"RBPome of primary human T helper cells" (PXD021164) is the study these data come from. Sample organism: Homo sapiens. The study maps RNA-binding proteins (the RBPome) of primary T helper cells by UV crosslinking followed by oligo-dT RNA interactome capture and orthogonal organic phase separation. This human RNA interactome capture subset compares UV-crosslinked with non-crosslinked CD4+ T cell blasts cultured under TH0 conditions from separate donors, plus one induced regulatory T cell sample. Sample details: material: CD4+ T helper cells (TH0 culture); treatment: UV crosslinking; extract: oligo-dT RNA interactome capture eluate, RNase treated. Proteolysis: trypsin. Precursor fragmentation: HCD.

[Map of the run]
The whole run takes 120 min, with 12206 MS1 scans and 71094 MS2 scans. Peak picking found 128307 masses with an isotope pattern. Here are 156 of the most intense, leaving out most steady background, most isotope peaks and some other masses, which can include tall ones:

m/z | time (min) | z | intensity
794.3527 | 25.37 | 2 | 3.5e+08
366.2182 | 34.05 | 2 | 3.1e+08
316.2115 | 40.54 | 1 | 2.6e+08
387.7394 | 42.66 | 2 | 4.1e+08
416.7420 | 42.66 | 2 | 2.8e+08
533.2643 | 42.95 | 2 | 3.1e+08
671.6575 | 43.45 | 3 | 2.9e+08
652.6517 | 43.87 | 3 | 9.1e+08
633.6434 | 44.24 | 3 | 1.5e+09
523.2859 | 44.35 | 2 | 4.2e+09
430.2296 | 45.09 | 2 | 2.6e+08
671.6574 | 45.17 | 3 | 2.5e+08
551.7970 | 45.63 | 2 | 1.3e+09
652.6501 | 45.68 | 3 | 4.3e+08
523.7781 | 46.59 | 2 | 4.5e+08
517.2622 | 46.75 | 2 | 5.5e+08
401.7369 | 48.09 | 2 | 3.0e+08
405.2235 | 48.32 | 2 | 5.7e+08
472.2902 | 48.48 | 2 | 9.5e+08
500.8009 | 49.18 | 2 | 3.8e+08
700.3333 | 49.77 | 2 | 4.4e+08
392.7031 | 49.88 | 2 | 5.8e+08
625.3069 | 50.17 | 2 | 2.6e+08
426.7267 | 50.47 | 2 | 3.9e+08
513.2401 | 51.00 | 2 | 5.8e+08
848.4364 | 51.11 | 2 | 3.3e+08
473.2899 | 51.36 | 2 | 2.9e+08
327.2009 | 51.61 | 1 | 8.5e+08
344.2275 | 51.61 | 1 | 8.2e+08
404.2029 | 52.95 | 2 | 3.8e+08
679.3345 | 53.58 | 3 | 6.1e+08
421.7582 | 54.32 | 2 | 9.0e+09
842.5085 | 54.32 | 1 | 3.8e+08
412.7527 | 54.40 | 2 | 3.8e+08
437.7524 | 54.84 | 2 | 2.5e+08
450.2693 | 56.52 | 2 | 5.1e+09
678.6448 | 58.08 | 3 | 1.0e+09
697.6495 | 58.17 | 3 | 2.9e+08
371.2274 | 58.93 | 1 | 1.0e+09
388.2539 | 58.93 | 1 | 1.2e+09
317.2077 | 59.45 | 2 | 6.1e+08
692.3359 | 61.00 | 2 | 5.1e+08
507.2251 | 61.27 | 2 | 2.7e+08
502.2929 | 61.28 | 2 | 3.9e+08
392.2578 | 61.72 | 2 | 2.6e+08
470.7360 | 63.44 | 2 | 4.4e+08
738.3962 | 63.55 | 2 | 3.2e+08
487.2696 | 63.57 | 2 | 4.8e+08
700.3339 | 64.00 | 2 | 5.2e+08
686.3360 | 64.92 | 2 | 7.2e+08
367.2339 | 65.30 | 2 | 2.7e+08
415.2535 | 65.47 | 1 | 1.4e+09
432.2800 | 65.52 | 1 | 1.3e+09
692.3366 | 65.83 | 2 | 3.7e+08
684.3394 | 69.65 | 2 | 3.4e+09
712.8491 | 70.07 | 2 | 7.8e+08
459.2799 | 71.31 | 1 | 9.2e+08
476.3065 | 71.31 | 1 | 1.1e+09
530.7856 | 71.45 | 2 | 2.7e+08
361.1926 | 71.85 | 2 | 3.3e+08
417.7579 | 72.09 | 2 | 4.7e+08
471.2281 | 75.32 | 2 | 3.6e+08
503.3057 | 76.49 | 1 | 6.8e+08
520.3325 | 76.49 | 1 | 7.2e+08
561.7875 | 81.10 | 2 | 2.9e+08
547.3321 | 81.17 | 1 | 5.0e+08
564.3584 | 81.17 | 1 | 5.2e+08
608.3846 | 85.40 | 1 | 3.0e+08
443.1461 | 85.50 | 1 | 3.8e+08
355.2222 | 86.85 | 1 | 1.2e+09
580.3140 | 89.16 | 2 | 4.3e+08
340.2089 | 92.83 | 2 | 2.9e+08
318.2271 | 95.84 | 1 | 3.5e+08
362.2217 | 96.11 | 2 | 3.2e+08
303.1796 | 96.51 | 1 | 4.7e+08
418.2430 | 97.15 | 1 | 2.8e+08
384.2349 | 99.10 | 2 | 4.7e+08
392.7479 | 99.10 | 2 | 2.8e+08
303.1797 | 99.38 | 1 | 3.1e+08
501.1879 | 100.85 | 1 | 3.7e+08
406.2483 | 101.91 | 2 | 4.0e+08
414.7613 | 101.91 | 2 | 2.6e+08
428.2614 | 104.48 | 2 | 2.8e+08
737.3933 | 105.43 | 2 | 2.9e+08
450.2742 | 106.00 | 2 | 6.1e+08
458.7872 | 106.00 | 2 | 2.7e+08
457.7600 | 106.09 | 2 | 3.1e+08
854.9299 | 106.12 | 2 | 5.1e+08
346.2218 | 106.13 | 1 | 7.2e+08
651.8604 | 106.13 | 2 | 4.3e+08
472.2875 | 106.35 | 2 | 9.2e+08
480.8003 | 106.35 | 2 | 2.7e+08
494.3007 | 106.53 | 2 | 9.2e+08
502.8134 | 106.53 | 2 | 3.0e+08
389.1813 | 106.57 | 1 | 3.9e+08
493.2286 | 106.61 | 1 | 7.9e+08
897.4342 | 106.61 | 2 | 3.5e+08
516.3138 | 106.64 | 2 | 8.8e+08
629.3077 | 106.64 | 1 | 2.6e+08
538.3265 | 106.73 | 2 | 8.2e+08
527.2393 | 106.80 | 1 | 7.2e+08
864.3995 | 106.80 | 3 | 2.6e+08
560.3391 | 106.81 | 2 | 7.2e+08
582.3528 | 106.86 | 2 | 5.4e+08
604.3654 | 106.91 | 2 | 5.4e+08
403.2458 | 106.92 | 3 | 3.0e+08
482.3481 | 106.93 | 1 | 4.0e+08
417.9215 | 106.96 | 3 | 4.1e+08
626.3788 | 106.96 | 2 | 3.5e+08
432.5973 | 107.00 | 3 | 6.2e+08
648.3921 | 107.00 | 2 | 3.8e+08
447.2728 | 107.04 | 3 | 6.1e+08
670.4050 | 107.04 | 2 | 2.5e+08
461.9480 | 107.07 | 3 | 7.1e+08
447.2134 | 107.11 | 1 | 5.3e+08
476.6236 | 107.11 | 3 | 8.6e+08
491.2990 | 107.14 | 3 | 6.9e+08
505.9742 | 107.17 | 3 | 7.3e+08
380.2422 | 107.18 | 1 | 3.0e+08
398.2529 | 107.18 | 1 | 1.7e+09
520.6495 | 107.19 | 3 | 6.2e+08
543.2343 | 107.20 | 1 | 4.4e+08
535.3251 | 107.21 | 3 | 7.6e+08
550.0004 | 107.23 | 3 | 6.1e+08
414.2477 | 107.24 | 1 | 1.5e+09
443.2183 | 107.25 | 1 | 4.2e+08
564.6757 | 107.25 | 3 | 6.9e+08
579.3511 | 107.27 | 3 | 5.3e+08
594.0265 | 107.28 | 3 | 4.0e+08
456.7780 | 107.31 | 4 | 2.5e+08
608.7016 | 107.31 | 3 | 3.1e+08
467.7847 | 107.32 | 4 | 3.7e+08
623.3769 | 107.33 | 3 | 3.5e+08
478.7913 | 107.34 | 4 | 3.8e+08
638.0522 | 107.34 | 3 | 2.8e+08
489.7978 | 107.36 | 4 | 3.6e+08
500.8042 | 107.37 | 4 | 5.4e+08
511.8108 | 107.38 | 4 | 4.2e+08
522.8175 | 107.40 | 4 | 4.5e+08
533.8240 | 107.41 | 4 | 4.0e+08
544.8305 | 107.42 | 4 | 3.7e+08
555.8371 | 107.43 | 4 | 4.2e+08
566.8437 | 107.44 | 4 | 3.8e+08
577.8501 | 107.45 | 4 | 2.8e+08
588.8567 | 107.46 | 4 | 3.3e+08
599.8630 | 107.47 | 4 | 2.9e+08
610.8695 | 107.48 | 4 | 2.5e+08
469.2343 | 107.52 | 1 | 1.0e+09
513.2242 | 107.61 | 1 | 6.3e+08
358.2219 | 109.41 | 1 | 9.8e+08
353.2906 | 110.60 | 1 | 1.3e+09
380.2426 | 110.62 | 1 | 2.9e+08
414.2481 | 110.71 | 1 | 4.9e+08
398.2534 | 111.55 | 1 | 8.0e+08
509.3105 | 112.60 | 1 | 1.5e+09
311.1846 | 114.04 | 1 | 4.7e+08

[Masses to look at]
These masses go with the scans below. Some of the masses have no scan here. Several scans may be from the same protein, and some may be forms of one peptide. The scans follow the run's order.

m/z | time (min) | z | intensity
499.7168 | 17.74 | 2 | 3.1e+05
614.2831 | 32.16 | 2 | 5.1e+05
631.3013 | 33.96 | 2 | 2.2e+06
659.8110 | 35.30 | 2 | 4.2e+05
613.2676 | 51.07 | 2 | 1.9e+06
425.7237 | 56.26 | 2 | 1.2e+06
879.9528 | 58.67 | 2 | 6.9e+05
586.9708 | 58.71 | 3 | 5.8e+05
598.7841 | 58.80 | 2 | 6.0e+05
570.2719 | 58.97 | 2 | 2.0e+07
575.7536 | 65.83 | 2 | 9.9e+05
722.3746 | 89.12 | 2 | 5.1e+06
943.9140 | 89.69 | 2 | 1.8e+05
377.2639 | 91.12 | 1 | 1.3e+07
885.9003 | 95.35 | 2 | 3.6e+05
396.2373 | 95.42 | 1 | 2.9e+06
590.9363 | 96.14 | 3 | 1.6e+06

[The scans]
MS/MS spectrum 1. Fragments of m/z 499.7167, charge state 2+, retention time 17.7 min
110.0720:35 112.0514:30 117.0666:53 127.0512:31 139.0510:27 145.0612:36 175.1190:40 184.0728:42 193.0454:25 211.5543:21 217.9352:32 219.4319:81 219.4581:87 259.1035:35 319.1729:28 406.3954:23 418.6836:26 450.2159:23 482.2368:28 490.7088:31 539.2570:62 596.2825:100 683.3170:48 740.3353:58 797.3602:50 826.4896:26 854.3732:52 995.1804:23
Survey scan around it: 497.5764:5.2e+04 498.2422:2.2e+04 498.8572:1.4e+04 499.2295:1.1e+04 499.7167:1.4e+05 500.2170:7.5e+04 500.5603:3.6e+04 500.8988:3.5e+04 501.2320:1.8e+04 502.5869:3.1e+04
Leading candidate: GSGGGSGGYGSR
Conf.: secure, 99%
Peak labels: 117.0666 = a2; 127.0512 = b2-H2O; 145.0612 = b2; 175.1190 = y1; 184.0728 = b3-H2O; 259.1035 = b4; 319.1729 = y3; 418.6836 = y10-H2O++; 482.2368 = y4; 490.7088 = precursor-H2O++; 539.2570 = y5; 596.2825 = y6; 683.3170 = y7; 740.3353 = y8; 797.3602 = y9; 854.3732 = y10

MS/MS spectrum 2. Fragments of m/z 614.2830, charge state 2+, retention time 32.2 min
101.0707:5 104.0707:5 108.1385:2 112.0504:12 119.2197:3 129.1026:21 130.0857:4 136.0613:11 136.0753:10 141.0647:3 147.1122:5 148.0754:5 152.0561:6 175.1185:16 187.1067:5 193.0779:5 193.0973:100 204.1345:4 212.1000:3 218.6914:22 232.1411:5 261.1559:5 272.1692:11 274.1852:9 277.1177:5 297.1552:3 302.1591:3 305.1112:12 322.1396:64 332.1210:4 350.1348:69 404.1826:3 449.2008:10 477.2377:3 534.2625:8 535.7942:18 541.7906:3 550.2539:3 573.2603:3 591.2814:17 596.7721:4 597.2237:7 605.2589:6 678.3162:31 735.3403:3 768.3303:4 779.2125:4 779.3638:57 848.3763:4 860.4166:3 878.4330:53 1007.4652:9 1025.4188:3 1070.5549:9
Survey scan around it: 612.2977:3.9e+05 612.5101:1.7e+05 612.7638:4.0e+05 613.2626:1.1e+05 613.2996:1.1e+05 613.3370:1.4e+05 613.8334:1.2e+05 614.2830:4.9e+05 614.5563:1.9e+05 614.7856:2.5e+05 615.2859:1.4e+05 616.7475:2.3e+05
Leading candidate: (+57.02)-YEVTSGGGGTSR
Conf.: favoured, 65%
Not ruled out: YE(+57.02)VTSGGGGTSR, outside chance, 15%
The peaks do not settle the modification site.
Peak labels (best match): 136.0753 = imm(Y); 175.1185 = y1; 193.0973 = a1; 322.1396 = a2; 332.1210 = b2-H2O; 350.1348 = b2; 449.2008 = b3; 477.2377 = y5; 534.2625 = y6; 550.2539 = b4; 591.2814 = y7; 678.3162 = y8; 779.3638 = y9; 860.4166 = y10-H2O; 878.4330 = y10; 1007.4652 = y11

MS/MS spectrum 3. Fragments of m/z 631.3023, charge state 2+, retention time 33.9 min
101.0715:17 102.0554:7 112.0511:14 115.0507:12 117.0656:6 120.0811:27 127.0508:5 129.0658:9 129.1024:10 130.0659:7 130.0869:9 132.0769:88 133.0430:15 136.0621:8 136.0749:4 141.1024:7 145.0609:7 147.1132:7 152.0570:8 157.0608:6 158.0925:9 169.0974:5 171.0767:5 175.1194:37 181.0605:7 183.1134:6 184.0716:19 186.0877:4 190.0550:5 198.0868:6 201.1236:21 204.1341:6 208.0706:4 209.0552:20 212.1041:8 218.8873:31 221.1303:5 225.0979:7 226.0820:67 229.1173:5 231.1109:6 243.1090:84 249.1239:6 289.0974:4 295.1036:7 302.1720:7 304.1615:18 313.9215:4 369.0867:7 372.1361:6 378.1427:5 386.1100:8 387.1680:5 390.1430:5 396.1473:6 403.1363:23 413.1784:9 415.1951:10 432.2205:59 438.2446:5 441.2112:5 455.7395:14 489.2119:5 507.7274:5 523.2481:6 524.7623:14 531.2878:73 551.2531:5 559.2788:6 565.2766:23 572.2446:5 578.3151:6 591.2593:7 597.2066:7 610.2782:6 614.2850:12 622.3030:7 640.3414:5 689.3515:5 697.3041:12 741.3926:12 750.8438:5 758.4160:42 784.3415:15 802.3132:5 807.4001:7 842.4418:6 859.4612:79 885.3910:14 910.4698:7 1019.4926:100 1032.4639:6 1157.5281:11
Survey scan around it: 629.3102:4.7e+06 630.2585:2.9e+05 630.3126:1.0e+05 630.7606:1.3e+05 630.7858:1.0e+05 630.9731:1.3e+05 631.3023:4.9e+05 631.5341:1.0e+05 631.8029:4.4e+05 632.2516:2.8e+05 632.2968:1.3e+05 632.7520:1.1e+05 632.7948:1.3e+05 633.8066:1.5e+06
Leading candidate: NQC(+57.02)TQVVQER
Conf.: secure, 99%
Peak labels: 101.0715 = imm(Q); 102.0554 = imm(E); 133.0430 = imm(C(cam)); 158.0925 = y1-NH3; 175.1194 = y1; 225.0979 = b2-H2O; 226.0820 = b2-NH3; 243.1090 = b2; 289.0974 = int. QC(+57.02); 304.1615 = y2; 372.1361 = int. QC(+57.02)T-H2O; 386.1100 = b3-NH3; 390.1430 = int. QC(+57.02)T; 403.1363 = b3; 415.1951 = y3-NH3; 432.2205 = y3; 489.2119 = int. C(+57.02)TQV; 531.2878 = y4; 565.2766 = y9-H2O++; 741.3926 = y6-NH3; 758.4160 = y6; 842.4418 = y7-NH3; 859.4612 = y7; 1019.4926 = y8
Probable second peptide in the scan: EVFTSSSSSSSR (2+, m/z 630.79): 229.1173 = b2; 523.2481 = y5; 610.2782 = y6; 784.3415 = y8; 885.3910 = y9; 1032.4639 = y10

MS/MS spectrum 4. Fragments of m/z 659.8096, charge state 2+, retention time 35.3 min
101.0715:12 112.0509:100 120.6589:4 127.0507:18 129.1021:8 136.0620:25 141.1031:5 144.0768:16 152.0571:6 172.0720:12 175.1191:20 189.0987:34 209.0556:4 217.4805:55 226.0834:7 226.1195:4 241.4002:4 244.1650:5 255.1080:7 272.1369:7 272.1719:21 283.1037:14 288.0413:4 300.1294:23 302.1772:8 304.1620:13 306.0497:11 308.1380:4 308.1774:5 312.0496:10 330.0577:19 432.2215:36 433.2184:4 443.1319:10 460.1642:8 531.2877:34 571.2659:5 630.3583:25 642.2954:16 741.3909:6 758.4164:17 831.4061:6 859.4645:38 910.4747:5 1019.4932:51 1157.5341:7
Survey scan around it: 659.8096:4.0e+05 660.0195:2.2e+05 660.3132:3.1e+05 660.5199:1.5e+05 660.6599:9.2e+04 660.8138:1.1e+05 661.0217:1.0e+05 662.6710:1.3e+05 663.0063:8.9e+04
Compared with scan 3, the neutral mass is about 57.01 Da heavier. The peaks in common include that scan's y1, y2, y3, y4, y6, y7 and y8. Moved by the same mass: scan 3's b2 to 300.1294.
Leading candidate: (+57.02)-NQC(+57.02)TQVVQER
Conf.: probable, 85%
Peak labels: 101.0715 = imm(Q); 144.0768 = a1; 172.0720 = b1; 175.1191 = y1; 272.1369 = a2; 283.1037 = b2-NH3; 300.1294 = b2; 304.1620 = y2; 432.2215 = y3; 443.1319 = b3-NH3; 460.1642 = b3; 531.2877 = y4; 630.3583 = y5; 741.3909 = y6-NH3; 758.4164 = y6; 859.4645 = y7; 1019.4932 = y8

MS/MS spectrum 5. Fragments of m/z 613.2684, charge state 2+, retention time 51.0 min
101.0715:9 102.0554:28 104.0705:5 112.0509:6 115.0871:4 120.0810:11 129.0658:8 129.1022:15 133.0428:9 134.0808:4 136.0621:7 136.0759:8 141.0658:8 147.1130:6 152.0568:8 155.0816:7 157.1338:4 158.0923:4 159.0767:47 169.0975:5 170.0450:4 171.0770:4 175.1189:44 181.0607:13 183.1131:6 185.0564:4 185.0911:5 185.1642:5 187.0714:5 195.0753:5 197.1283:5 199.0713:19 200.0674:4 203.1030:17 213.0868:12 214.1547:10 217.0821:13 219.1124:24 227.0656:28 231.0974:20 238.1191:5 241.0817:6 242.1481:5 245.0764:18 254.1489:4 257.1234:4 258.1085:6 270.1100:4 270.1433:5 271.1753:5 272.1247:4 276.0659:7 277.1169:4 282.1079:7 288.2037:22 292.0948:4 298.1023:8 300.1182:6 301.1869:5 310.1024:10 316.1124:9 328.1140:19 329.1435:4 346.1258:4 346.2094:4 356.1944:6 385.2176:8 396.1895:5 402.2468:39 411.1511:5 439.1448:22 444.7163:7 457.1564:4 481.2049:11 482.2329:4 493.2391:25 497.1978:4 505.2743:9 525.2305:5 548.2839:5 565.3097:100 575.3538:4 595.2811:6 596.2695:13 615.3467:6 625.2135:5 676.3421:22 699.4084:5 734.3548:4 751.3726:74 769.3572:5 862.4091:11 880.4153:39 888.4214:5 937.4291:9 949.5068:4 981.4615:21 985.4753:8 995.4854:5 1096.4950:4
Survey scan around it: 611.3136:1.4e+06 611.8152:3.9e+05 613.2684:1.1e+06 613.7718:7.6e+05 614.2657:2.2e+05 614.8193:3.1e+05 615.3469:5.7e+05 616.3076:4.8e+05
Leading candidate: EDTEE(+57.02)YNLR
Conf.: favoured, 75%
Peak labels: 102.0554 = a1; 136.0759 = imm(Y); 158.0923 = y1-NH3; 175.1189 = y1; 203.1030 = int. TE-CO; 213.0868 = int. TE-H2O; 217.0821 = a2; 227.0656 = b2-H2O; 231.0974 = int. TE; 245.0764 = b2; 271.1753 = y2-NH3; 288.2037 = y2; 298.1023 = int. EE(+57.02)-H2O; 316.1124 = int. EE(+57.02); 328.1140 = b3-H2O; 346.1258 = b3; 385.2176 = y3-NH3; 402.2468 = y3; 457.1564 = b4-H2O; 482.2329 = y7-H2O++; 548.2839 = y4-NH3; 565.3097 = y4; 734.3548 = y5-NH3; 751.3726 = y5; 862.4091 = y6-H2O; 880.4153 = y6; 981.4615 = y7; 1096.4950 = y8

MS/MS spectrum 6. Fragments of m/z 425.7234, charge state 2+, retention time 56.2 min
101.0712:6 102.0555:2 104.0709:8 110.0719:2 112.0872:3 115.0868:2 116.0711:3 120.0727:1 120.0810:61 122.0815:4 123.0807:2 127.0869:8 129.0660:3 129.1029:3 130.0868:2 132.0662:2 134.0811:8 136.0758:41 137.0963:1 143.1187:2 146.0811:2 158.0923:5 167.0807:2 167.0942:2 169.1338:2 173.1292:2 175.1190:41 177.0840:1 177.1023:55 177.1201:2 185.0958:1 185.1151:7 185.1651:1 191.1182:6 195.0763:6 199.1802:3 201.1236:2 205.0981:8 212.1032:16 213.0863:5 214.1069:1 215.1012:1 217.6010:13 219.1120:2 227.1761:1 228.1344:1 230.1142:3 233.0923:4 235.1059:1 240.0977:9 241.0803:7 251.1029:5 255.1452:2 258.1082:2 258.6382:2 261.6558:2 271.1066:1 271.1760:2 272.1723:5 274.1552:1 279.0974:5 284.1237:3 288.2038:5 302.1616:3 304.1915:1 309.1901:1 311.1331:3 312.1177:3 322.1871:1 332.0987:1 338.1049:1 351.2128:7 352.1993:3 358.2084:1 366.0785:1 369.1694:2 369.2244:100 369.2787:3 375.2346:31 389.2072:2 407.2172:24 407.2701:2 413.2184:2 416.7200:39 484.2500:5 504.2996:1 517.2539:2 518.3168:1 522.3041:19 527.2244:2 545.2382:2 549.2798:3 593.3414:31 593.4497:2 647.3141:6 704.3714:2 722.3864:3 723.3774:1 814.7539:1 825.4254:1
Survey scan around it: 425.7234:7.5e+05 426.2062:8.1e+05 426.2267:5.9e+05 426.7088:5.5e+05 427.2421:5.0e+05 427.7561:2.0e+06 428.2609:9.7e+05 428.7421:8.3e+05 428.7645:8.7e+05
Leading candidate: QEAFSIR
Conf.: secure, 99%
Peak labels: 101.0712 = a1; 102.0555 = imm(E); 112.0872 = imm(R-NH3); 120.0810 = imm(F); 158.0923 = y1-NH3; 175.1190 = y1; 230.1142 = a2; 240.0977 = b2-H2O; 241.0803 = b2-NH3; 258.1082 = b2; 261.6558 = y4++; 271.1760 = y2-NH3; 288.2038 = y2; 311.1331 = b3-H2O; 312.1177 = b3-NH3; 358.2084 = y3-NH3; 375.2346 = y3; 416.7200 = precursor-H2O++; 522.3041 = y4; 545.2382 = b5-H2O; 593.3414 = y5; 704.3714 = y6-H2O; 722.3864 = y6

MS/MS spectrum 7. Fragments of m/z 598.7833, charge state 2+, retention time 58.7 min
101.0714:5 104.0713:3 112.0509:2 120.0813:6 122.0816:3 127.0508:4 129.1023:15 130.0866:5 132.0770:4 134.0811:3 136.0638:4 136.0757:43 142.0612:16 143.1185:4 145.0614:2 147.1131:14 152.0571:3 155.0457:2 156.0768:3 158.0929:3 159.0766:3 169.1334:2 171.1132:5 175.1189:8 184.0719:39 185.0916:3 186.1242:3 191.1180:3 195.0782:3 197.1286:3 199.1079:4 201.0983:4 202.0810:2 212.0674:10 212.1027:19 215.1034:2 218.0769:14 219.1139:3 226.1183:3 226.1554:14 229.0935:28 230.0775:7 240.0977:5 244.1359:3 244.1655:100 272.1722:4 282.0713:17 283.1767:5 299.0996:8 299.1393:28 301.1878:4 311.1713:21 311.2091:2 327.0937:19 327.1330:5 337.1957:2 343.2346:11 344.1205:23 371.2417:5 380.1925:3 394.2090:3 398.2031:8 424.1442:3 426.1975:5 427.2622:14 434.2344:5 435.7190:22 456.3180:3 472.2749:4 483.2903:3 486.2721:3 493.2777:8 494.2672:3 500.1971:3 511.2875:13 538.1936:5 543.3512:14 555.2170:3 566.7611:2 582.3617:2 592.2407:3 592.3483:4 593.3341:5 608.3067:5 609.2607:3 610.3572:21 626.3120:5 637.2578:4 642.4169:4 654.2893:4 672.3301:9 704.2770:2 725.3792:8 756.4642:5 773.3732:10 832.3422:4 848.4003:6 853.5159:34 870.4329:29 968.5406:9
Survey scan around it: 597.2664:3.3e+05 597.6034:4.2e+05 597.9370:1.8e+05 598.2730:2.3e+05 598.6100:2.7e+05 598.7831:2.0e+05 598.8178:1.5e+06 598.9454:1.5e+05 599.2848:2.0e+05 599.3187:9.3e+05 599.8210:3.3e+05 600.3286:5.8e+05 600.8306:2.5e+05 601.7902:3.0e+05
Leading candidate: YYPTE(+57.02)DVPR
Conf.: favoured, 65%
Not ruled out: YYPTED(+57.02)VPR, outside chance, 10%
The peaks do not settle the modification site.
Peak labels (best match): 136.0757 = imm(Y); 158.0929 = y1-NH3; 175.1189 = y1; 272.1722 = y2; 299.1393 = a2; 327.1330 = b2; 371.2417 = y3; 435.7190 = y7++; 486.2721 = y4; 672.3301 = y5; 773.3732 = y6; 870.4329 = y7

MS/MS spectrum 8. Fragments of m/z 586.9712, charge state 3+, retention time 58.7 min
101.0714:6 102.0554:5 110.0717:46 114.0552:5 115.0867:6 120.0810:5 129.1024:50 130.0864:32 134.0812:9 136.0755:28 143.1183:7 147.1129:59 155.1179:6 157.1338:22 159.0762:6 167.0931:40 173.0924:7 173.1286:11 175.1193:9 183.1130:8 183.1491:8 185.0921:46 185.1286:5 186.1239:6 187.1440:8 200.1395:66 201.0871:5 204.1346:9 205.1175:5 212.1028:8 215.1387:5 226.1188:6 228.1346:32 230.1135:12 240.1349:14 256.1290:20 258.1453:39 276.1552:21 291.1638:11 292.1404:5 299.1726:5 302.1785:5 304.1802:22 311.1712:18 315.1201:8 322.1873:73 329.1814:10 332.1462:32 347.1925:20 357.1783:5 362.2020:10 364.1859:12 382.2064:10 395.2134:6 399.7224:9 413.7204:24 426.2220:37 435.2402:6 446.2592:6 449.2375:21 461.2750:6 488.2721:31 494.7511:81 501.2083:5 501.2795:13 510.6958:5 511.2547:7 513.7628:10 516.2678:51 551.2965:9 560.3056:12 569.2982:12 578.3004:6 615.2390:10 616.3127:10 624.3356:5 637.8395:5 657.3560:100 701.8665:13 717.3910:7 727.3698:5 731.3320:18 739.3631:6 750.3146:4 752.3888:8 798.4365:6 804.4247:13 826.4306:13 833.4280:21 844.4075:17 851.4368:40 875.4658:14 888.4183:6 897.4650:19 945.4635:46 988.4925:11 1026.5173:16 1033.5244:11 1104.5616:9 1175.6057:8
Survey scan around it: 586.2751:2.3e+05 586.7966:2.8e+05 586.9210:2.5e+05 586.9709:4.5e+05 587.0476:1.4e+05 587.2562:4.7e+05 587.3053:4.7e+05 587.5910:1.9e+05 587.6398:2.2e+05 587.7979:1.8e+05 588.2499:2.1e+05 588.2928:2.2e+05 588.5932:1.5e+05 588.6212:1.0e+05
Leading candidate: (+42.01)-AAATGAVAASAASGQAEGKK
Conf.: secure, 99%
Peak labels: 101.0714 = imm(Q); 102.0554 = imm(E); 114.0552 = b1; 129.1024 = y1-H2O; 130.0864 = y1-NH3; 147.1129 = y1; 185.0921 = b2; 228.1346 = a3; 256.1290 = b3; 258.1453 = y5-NH3++; 357.1783 = b4; 461.2750 = y4; 637.8395 = y14++; 701.8665 = y16++; 717.3910 = y7; 752.3888 = y17++; 804.4247 = y8; 875.4658 = y9; 1033.5244 = y11; 1104.5616 = y12; 1175.6057 = y13
Probable second peptide in the scan: NITLDDASAPR (2+, m/z 586.80): 175.1193 = y1; 329.1814 = b3; 501.2795 = y5; 731.3320 = y7; 945.4635 = y9

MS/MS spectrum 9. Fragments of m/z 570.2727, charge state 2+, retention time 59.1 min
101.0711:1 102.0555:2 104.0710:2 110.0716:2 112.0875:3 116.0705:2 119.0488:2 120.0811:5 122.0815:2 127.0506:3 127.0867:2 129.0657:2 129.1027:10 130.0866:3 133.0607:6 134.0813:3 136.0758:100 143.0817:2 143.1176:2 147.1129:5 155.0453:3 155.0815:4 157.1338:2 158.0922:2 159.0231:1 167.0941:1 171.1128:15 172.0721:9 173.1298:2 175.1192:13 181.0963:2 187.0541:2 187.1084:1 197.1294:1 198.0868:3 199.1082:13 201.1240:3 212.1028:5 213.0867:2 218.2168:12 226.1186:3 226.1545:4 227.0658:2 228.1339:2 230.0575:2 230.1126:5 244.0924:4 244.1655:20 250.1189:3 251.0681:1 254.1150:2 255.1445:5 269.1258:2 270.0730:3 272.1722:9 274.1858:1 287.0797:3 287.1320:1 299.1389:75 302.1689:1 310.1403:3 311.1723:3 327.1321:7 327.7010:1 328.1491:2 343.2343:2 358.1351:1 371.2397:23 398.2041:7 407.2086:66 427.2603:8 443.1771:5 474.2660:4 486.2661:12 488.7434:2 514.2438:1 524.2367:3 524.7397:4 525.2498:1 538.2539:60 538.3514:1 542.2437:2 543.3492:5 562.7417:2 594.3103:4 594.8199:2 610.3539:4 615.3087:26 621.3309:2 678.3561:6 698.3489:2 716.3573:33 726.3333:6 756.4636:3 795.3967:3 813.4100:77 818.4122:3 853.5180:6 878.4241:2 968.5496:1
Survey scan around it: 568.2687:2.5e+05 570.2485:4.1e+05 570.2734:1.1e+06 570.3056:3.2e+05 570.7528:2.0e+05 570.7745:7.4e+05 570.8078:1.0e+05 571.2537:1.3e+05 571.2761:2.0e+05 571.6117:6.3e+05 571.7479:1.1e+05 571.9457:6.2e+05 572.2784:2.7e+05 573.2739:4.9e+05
Leading candidate: YYPTEDVPR
Conf.: secure, 99%
Peak labels: 102.0555 = imm(E); 112.0875 = imm(R-NH3); 136.0758 = imm(Y); 158.0922 = y1-NH3; 171.1128 = int. PT-CO; 175.1192 = y1; 181.0963 = int. PT-H2O; 197.1294 = int. VP; 199.1082 = int. PT; 255.1445 = y2-NH3; 272.1722 = y2; 299.1389 = a2; 310.1403 = int. PTE-H2O; 327.1321 = b2; 328.1491 = int. PTE; 371.2397 = y3; 398.2041 = y7-H2O++; 407.2086 = y7++; 443.1771 = int. PTED; 486.2661 = y4; 488.7434 = y8++; 542.2437 = int. PTEDV; 615.3087 = y5; 698.3489 = y6-H2O; 716.3573 = y6; 795.3967 = y7-H2O; 813.4100 = y7
Probable second peptide in the scan: GNDPNVSLVPK (2+, m/z 570.31): 147.1129 = y1; 172.0721 = b2; 244.1655 = y2; 343.2343 = y3; 543.3492 = y5; 756.4636 = y7; 853.5180 = y8

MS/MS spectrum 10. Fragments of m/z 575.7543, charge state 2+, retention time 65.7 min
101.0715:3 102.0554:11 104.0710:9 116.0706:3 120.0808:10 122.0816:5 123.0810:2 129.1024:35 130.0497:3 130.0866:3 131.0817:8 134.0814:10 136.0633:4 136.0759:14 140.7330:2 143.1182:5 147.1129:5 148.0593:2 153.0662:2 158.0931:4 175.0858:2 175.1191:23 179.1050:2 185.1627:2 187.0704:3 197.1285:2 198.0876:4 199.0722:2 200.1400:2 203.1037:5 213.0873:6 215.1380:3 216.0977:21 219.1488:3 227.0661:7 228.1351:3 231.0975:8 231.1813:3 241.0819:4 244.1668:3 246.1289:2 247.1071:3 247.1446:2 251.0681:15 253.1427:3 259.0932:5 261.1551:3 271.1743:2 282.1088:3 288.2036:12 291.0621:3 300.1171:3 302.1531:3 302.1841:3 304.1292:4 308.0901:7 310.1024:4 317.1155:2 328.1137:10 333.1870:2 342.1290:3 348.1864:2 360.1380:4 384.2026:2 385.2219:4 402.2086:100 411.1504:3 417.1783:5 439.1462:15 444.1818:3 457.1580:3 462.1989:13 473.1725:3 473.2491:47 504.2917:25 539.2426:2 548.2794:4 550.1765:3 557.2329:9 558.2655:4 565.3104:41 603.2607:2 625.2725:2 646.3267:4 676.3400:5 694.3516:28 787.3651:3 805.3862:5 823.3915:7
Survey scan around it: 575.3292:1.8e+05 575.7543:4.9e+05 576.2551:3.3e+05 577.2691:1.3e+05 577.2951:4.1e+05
Leading candidate: ED(-18.01)TEEYNLR
Conf.: uncertain, 50%
Not ruled out: EDT(-18.01)EEYNLR, outside chance, 25%; E(-18.01)DTEEYNLR, outside chance, 10%
The peaks do not settle the modification site.
Peak labels (best match): 102.0554 = a1; 136.0759 = imm(Y); 158.0931 = y1-NH3; 175.1191 = y1; 199.0722 = a2; 227.0661 = b2; 271.1743 = y2-NH3; 288.2036 = y2; 300.1171 = a3; 310.1024 = b3-H2O; 328.1137 = b3; 342.1290 = int. TEE-H2O; 360.1380 = int. TEE; 385.2219 = y3-NH3; 439.1462 = b4-H2O; 457.1580 = b4; 548.2794 = y4-NH3; 565.3104 = y4; 676.3400 = y5-H2O; 694.3516 = y5; 805.3862 = y6-H2O; 823.3915 = y6

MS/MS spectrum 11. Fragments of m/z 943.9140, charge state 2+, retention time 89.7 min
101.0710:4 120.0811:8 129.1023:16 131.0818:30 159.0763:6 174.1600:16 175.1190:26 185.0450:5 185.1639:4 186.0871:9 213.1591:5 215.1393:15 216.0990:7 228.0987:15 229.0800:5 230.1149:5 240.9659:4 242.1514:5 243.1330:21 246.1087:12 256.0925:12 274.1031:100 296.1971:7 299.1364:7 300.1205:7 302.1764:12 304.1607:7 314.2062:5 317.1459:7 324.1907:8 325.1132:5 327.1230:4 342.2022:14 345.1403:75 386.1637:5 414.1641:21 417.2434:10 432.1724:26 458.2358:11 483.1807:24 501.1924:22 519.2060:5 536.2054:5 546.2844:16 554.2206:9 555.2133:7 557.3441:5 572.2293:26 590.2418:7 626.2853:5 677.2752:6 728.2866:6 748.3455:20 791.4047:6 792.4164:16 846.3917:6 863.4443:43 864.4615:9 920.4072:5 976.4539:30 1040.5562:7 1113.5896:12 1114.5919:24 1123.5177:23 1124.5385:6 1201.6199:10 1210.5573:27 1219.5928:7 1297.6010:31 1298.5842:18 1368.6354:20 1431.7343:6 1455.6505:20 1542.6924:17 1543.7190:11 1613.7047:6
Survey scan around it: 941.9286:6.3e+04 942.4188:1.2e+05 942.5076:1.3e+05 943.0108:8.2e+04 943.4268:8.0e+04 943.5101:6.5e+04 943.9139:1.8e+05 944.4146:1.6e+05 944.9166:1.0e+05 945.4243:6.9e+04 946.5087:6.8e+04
Leading candidate: (+57.02)-TDASSASSFLDSDELER
Conf.: probable, 85%
Peak labels: 120.0811 = imm(F); 131.0818 = a1; 159.0763 = b1; 175.1190 = y1; 215.1393 = int. EL-CO; 243.1330 = int. EL; 246.1087 = a2; 256.0925 = b2-H2O; 274.1031 = b2; 304.1607 = y2; 317.1459 = a3; 345.1403 = b3; 414.1641 = b4-H2O; 417.2434 = y3; 432.1724 = b4; 501.1924 = b5-H2O; 519.2060 = b5; 546.2844 = y4; 572.2293 = b6-H2O; 590.2418 = b6; 677.2752 = b7; 748.3455 = y6; 976.4539 = y8; 1123.5177 = y9; 1210.5573 = y10; 1297.6010 = y11; 1368.6354 = y12; 1455.6505 = y13; 1542.6924 = y14; 1613.7047 = y15

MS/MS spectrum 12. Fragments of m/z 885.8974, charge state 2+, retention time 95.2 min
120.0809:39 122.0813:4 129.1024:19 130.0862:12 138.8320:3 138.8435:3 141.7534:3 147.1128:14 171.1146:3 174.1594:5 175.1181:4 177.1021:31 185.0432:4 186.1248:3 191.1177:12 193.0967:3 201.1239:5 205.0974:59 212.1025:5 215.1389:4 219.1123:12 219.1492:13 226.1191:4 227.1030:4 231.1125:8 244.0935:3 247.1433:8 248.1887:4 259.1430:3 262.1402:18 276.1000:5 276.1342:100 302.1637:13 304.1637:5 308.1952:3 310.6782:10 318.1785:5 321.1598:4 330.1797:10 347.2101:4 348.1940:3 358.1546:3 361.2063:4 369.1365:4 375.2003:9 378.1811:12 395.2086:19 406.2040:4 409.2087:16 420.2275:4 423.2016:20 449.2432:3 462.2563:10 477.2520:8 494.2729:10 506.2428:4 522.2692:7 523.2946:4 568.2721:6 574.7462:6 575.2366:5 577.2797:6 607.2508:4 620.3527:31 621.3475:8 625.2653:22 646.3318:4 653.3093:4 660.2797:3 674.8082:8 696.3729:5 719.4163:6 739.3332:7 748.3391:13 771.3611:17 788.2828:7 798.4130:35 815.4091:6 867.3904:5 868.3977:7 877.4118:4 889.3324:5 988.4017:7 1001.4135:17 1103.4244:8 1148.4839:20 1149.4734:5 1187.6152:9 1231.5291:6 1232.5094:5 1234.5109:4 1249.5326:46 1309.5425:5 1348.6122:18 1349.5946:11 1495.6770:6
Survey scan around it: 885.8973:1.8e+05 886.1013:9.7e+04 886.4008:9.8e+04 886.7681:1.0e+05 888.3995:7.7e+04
Leading candidate: GFAFVTFDDH(+57.02)DTVDK
Conf.: favoured, 75%
Peak labels: 120.0809 = imm(F); 129.1024 = y1-H2O; 130.0862 = y1-NH3; 147.1128 = y1; 177.1021 = a2; 191.1177 = int. FA-CO; 201.1239 = int. VT; 205.0974 = b2; 219.1123 = int. FA; 219.1492 = int. FV-CO; 247.1433 = int. FV; 262.1402 = y2; 276.1342 = b3; 318.1785 = int. AFV; 330.1797 = int. FVT-H2O; 348.1940 = int. FVT; 361.2063 = y3; 395.2086 = a4; 423.2016 = b4; 462.2563 = y4; 494.2729 = a5; 522.2692 = b5; 574.7462 = y9++; 577.2797 = y5; 625.2653 = y10++; 674.8082 = y11++; 739.3332 = y12-H2O++; 748.3391 = y12++; 771.3611 = y6; 867.3904 = b8-H2O; 1001.4135 = y8; 1148.4839 = y9; 1231.5291 = y10-H2O; 1232.5094 = y10-NH3; 1249.5326 = y10; 1309.5425 = b11; 1348.6122 = y11; 1495.6770 = y12

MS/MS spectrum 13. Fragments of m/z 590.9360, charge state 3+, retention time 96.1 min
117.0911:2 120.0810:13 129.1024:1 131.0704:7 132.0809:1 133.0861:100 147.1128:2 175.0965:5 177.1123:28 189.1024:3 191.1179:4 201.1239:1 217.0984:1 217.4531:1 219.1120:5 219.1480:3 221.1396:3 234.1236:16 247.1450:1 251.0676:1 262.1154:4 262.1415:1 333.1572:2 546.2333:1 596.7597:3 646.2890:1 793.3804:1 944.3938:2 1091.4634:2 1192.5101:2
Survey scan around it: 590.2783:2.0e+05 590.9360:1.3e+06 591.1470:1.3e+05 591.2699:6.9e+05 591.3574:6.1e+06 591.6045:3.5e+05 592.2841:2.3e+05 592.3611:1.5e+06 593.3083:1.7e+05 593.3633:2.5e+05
Leading candidate: (+57.02)-GFAFVTFDDHDTVDK
Conf.: favoured, 70%
Peak labels: 120.0810 = imm(F); 129.1024 = y1-H2O; 147.1128 = y1; 234.1236 = a2; 262.1154 = b2; 262.1415 = y2; 333.1572 = b3; 546.2333 = y9++; 596.7597 = y10++; 646.2890 = y11++; 944.3938 = y8; 1091.4634 = y9; 1192.5101 = y10

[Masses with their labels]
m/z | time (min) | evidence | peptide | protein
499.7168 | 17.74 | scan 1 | GSGGGSGGYGSR | HNRNPA3
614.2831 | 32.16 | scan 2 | (+57.02)-YEVTSGGGGTSR (uncertain) | DSP, if the peptide is right
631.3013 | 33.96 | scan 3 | NQC(+57.02)TQVVQER | DSP
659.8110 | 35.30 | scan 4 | (+57.02)-NQC(+57.02)TQVVQER | DSP
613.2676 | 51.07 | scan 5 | EDTEE(+57.02)YNLR (uncertain) | HNRNPA3, if the peptide is right
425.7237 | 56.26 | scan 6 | QEAFSIR | DSP
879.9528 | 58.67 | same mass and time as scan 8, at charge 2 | (+42.01)-AAATGAVAASAASGQAEGKK | SLTM
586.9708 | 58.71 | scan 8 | (+42.01)-AAATGAVAASAASGQAEGKK | SLTM
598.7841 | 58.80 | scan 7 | YYPTE(+57.02)DVPR (uncertain) | RPL6, if the peptide is right
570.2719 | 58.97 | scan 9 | YYPTEDVPR | RPL6
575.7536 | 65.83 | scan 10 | ED(-18.01)TEEYNLR (site uncertain) | HNRNPA3
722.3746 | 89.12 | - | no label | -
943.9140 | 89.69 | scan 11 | (+57.02)-TDASSASSFLDSDELER | RBM39
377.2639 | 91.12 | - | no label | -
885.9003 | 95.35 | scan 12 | GFAFVTFDDH(+57.02)DTVDK (uncertain) | HNRNPA3, if the peptide is right
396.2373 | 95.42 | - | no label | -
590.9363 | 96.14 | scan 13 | (+57.02)-GFAFVTFDDHDTVDK (uncertain) | HNRNPA3, if the peptide is right

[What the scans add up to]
- Scans 1 and 10: 2 peptides of Heterogeneous nuclear ribonucleoprotein A3 (HNRNPA3, P51991). These scans cover residues 135-143 and 365-376 of its 378 residues. Scans 5, 12 and 13 may belong here too.
- Scans 3, 4 and 6: 2 peptides of Desmoplakin (DSP, P15924). These scans cover residues 309-315 and 1803-1812 of its 2871 residues. Scan 2 may belong here too.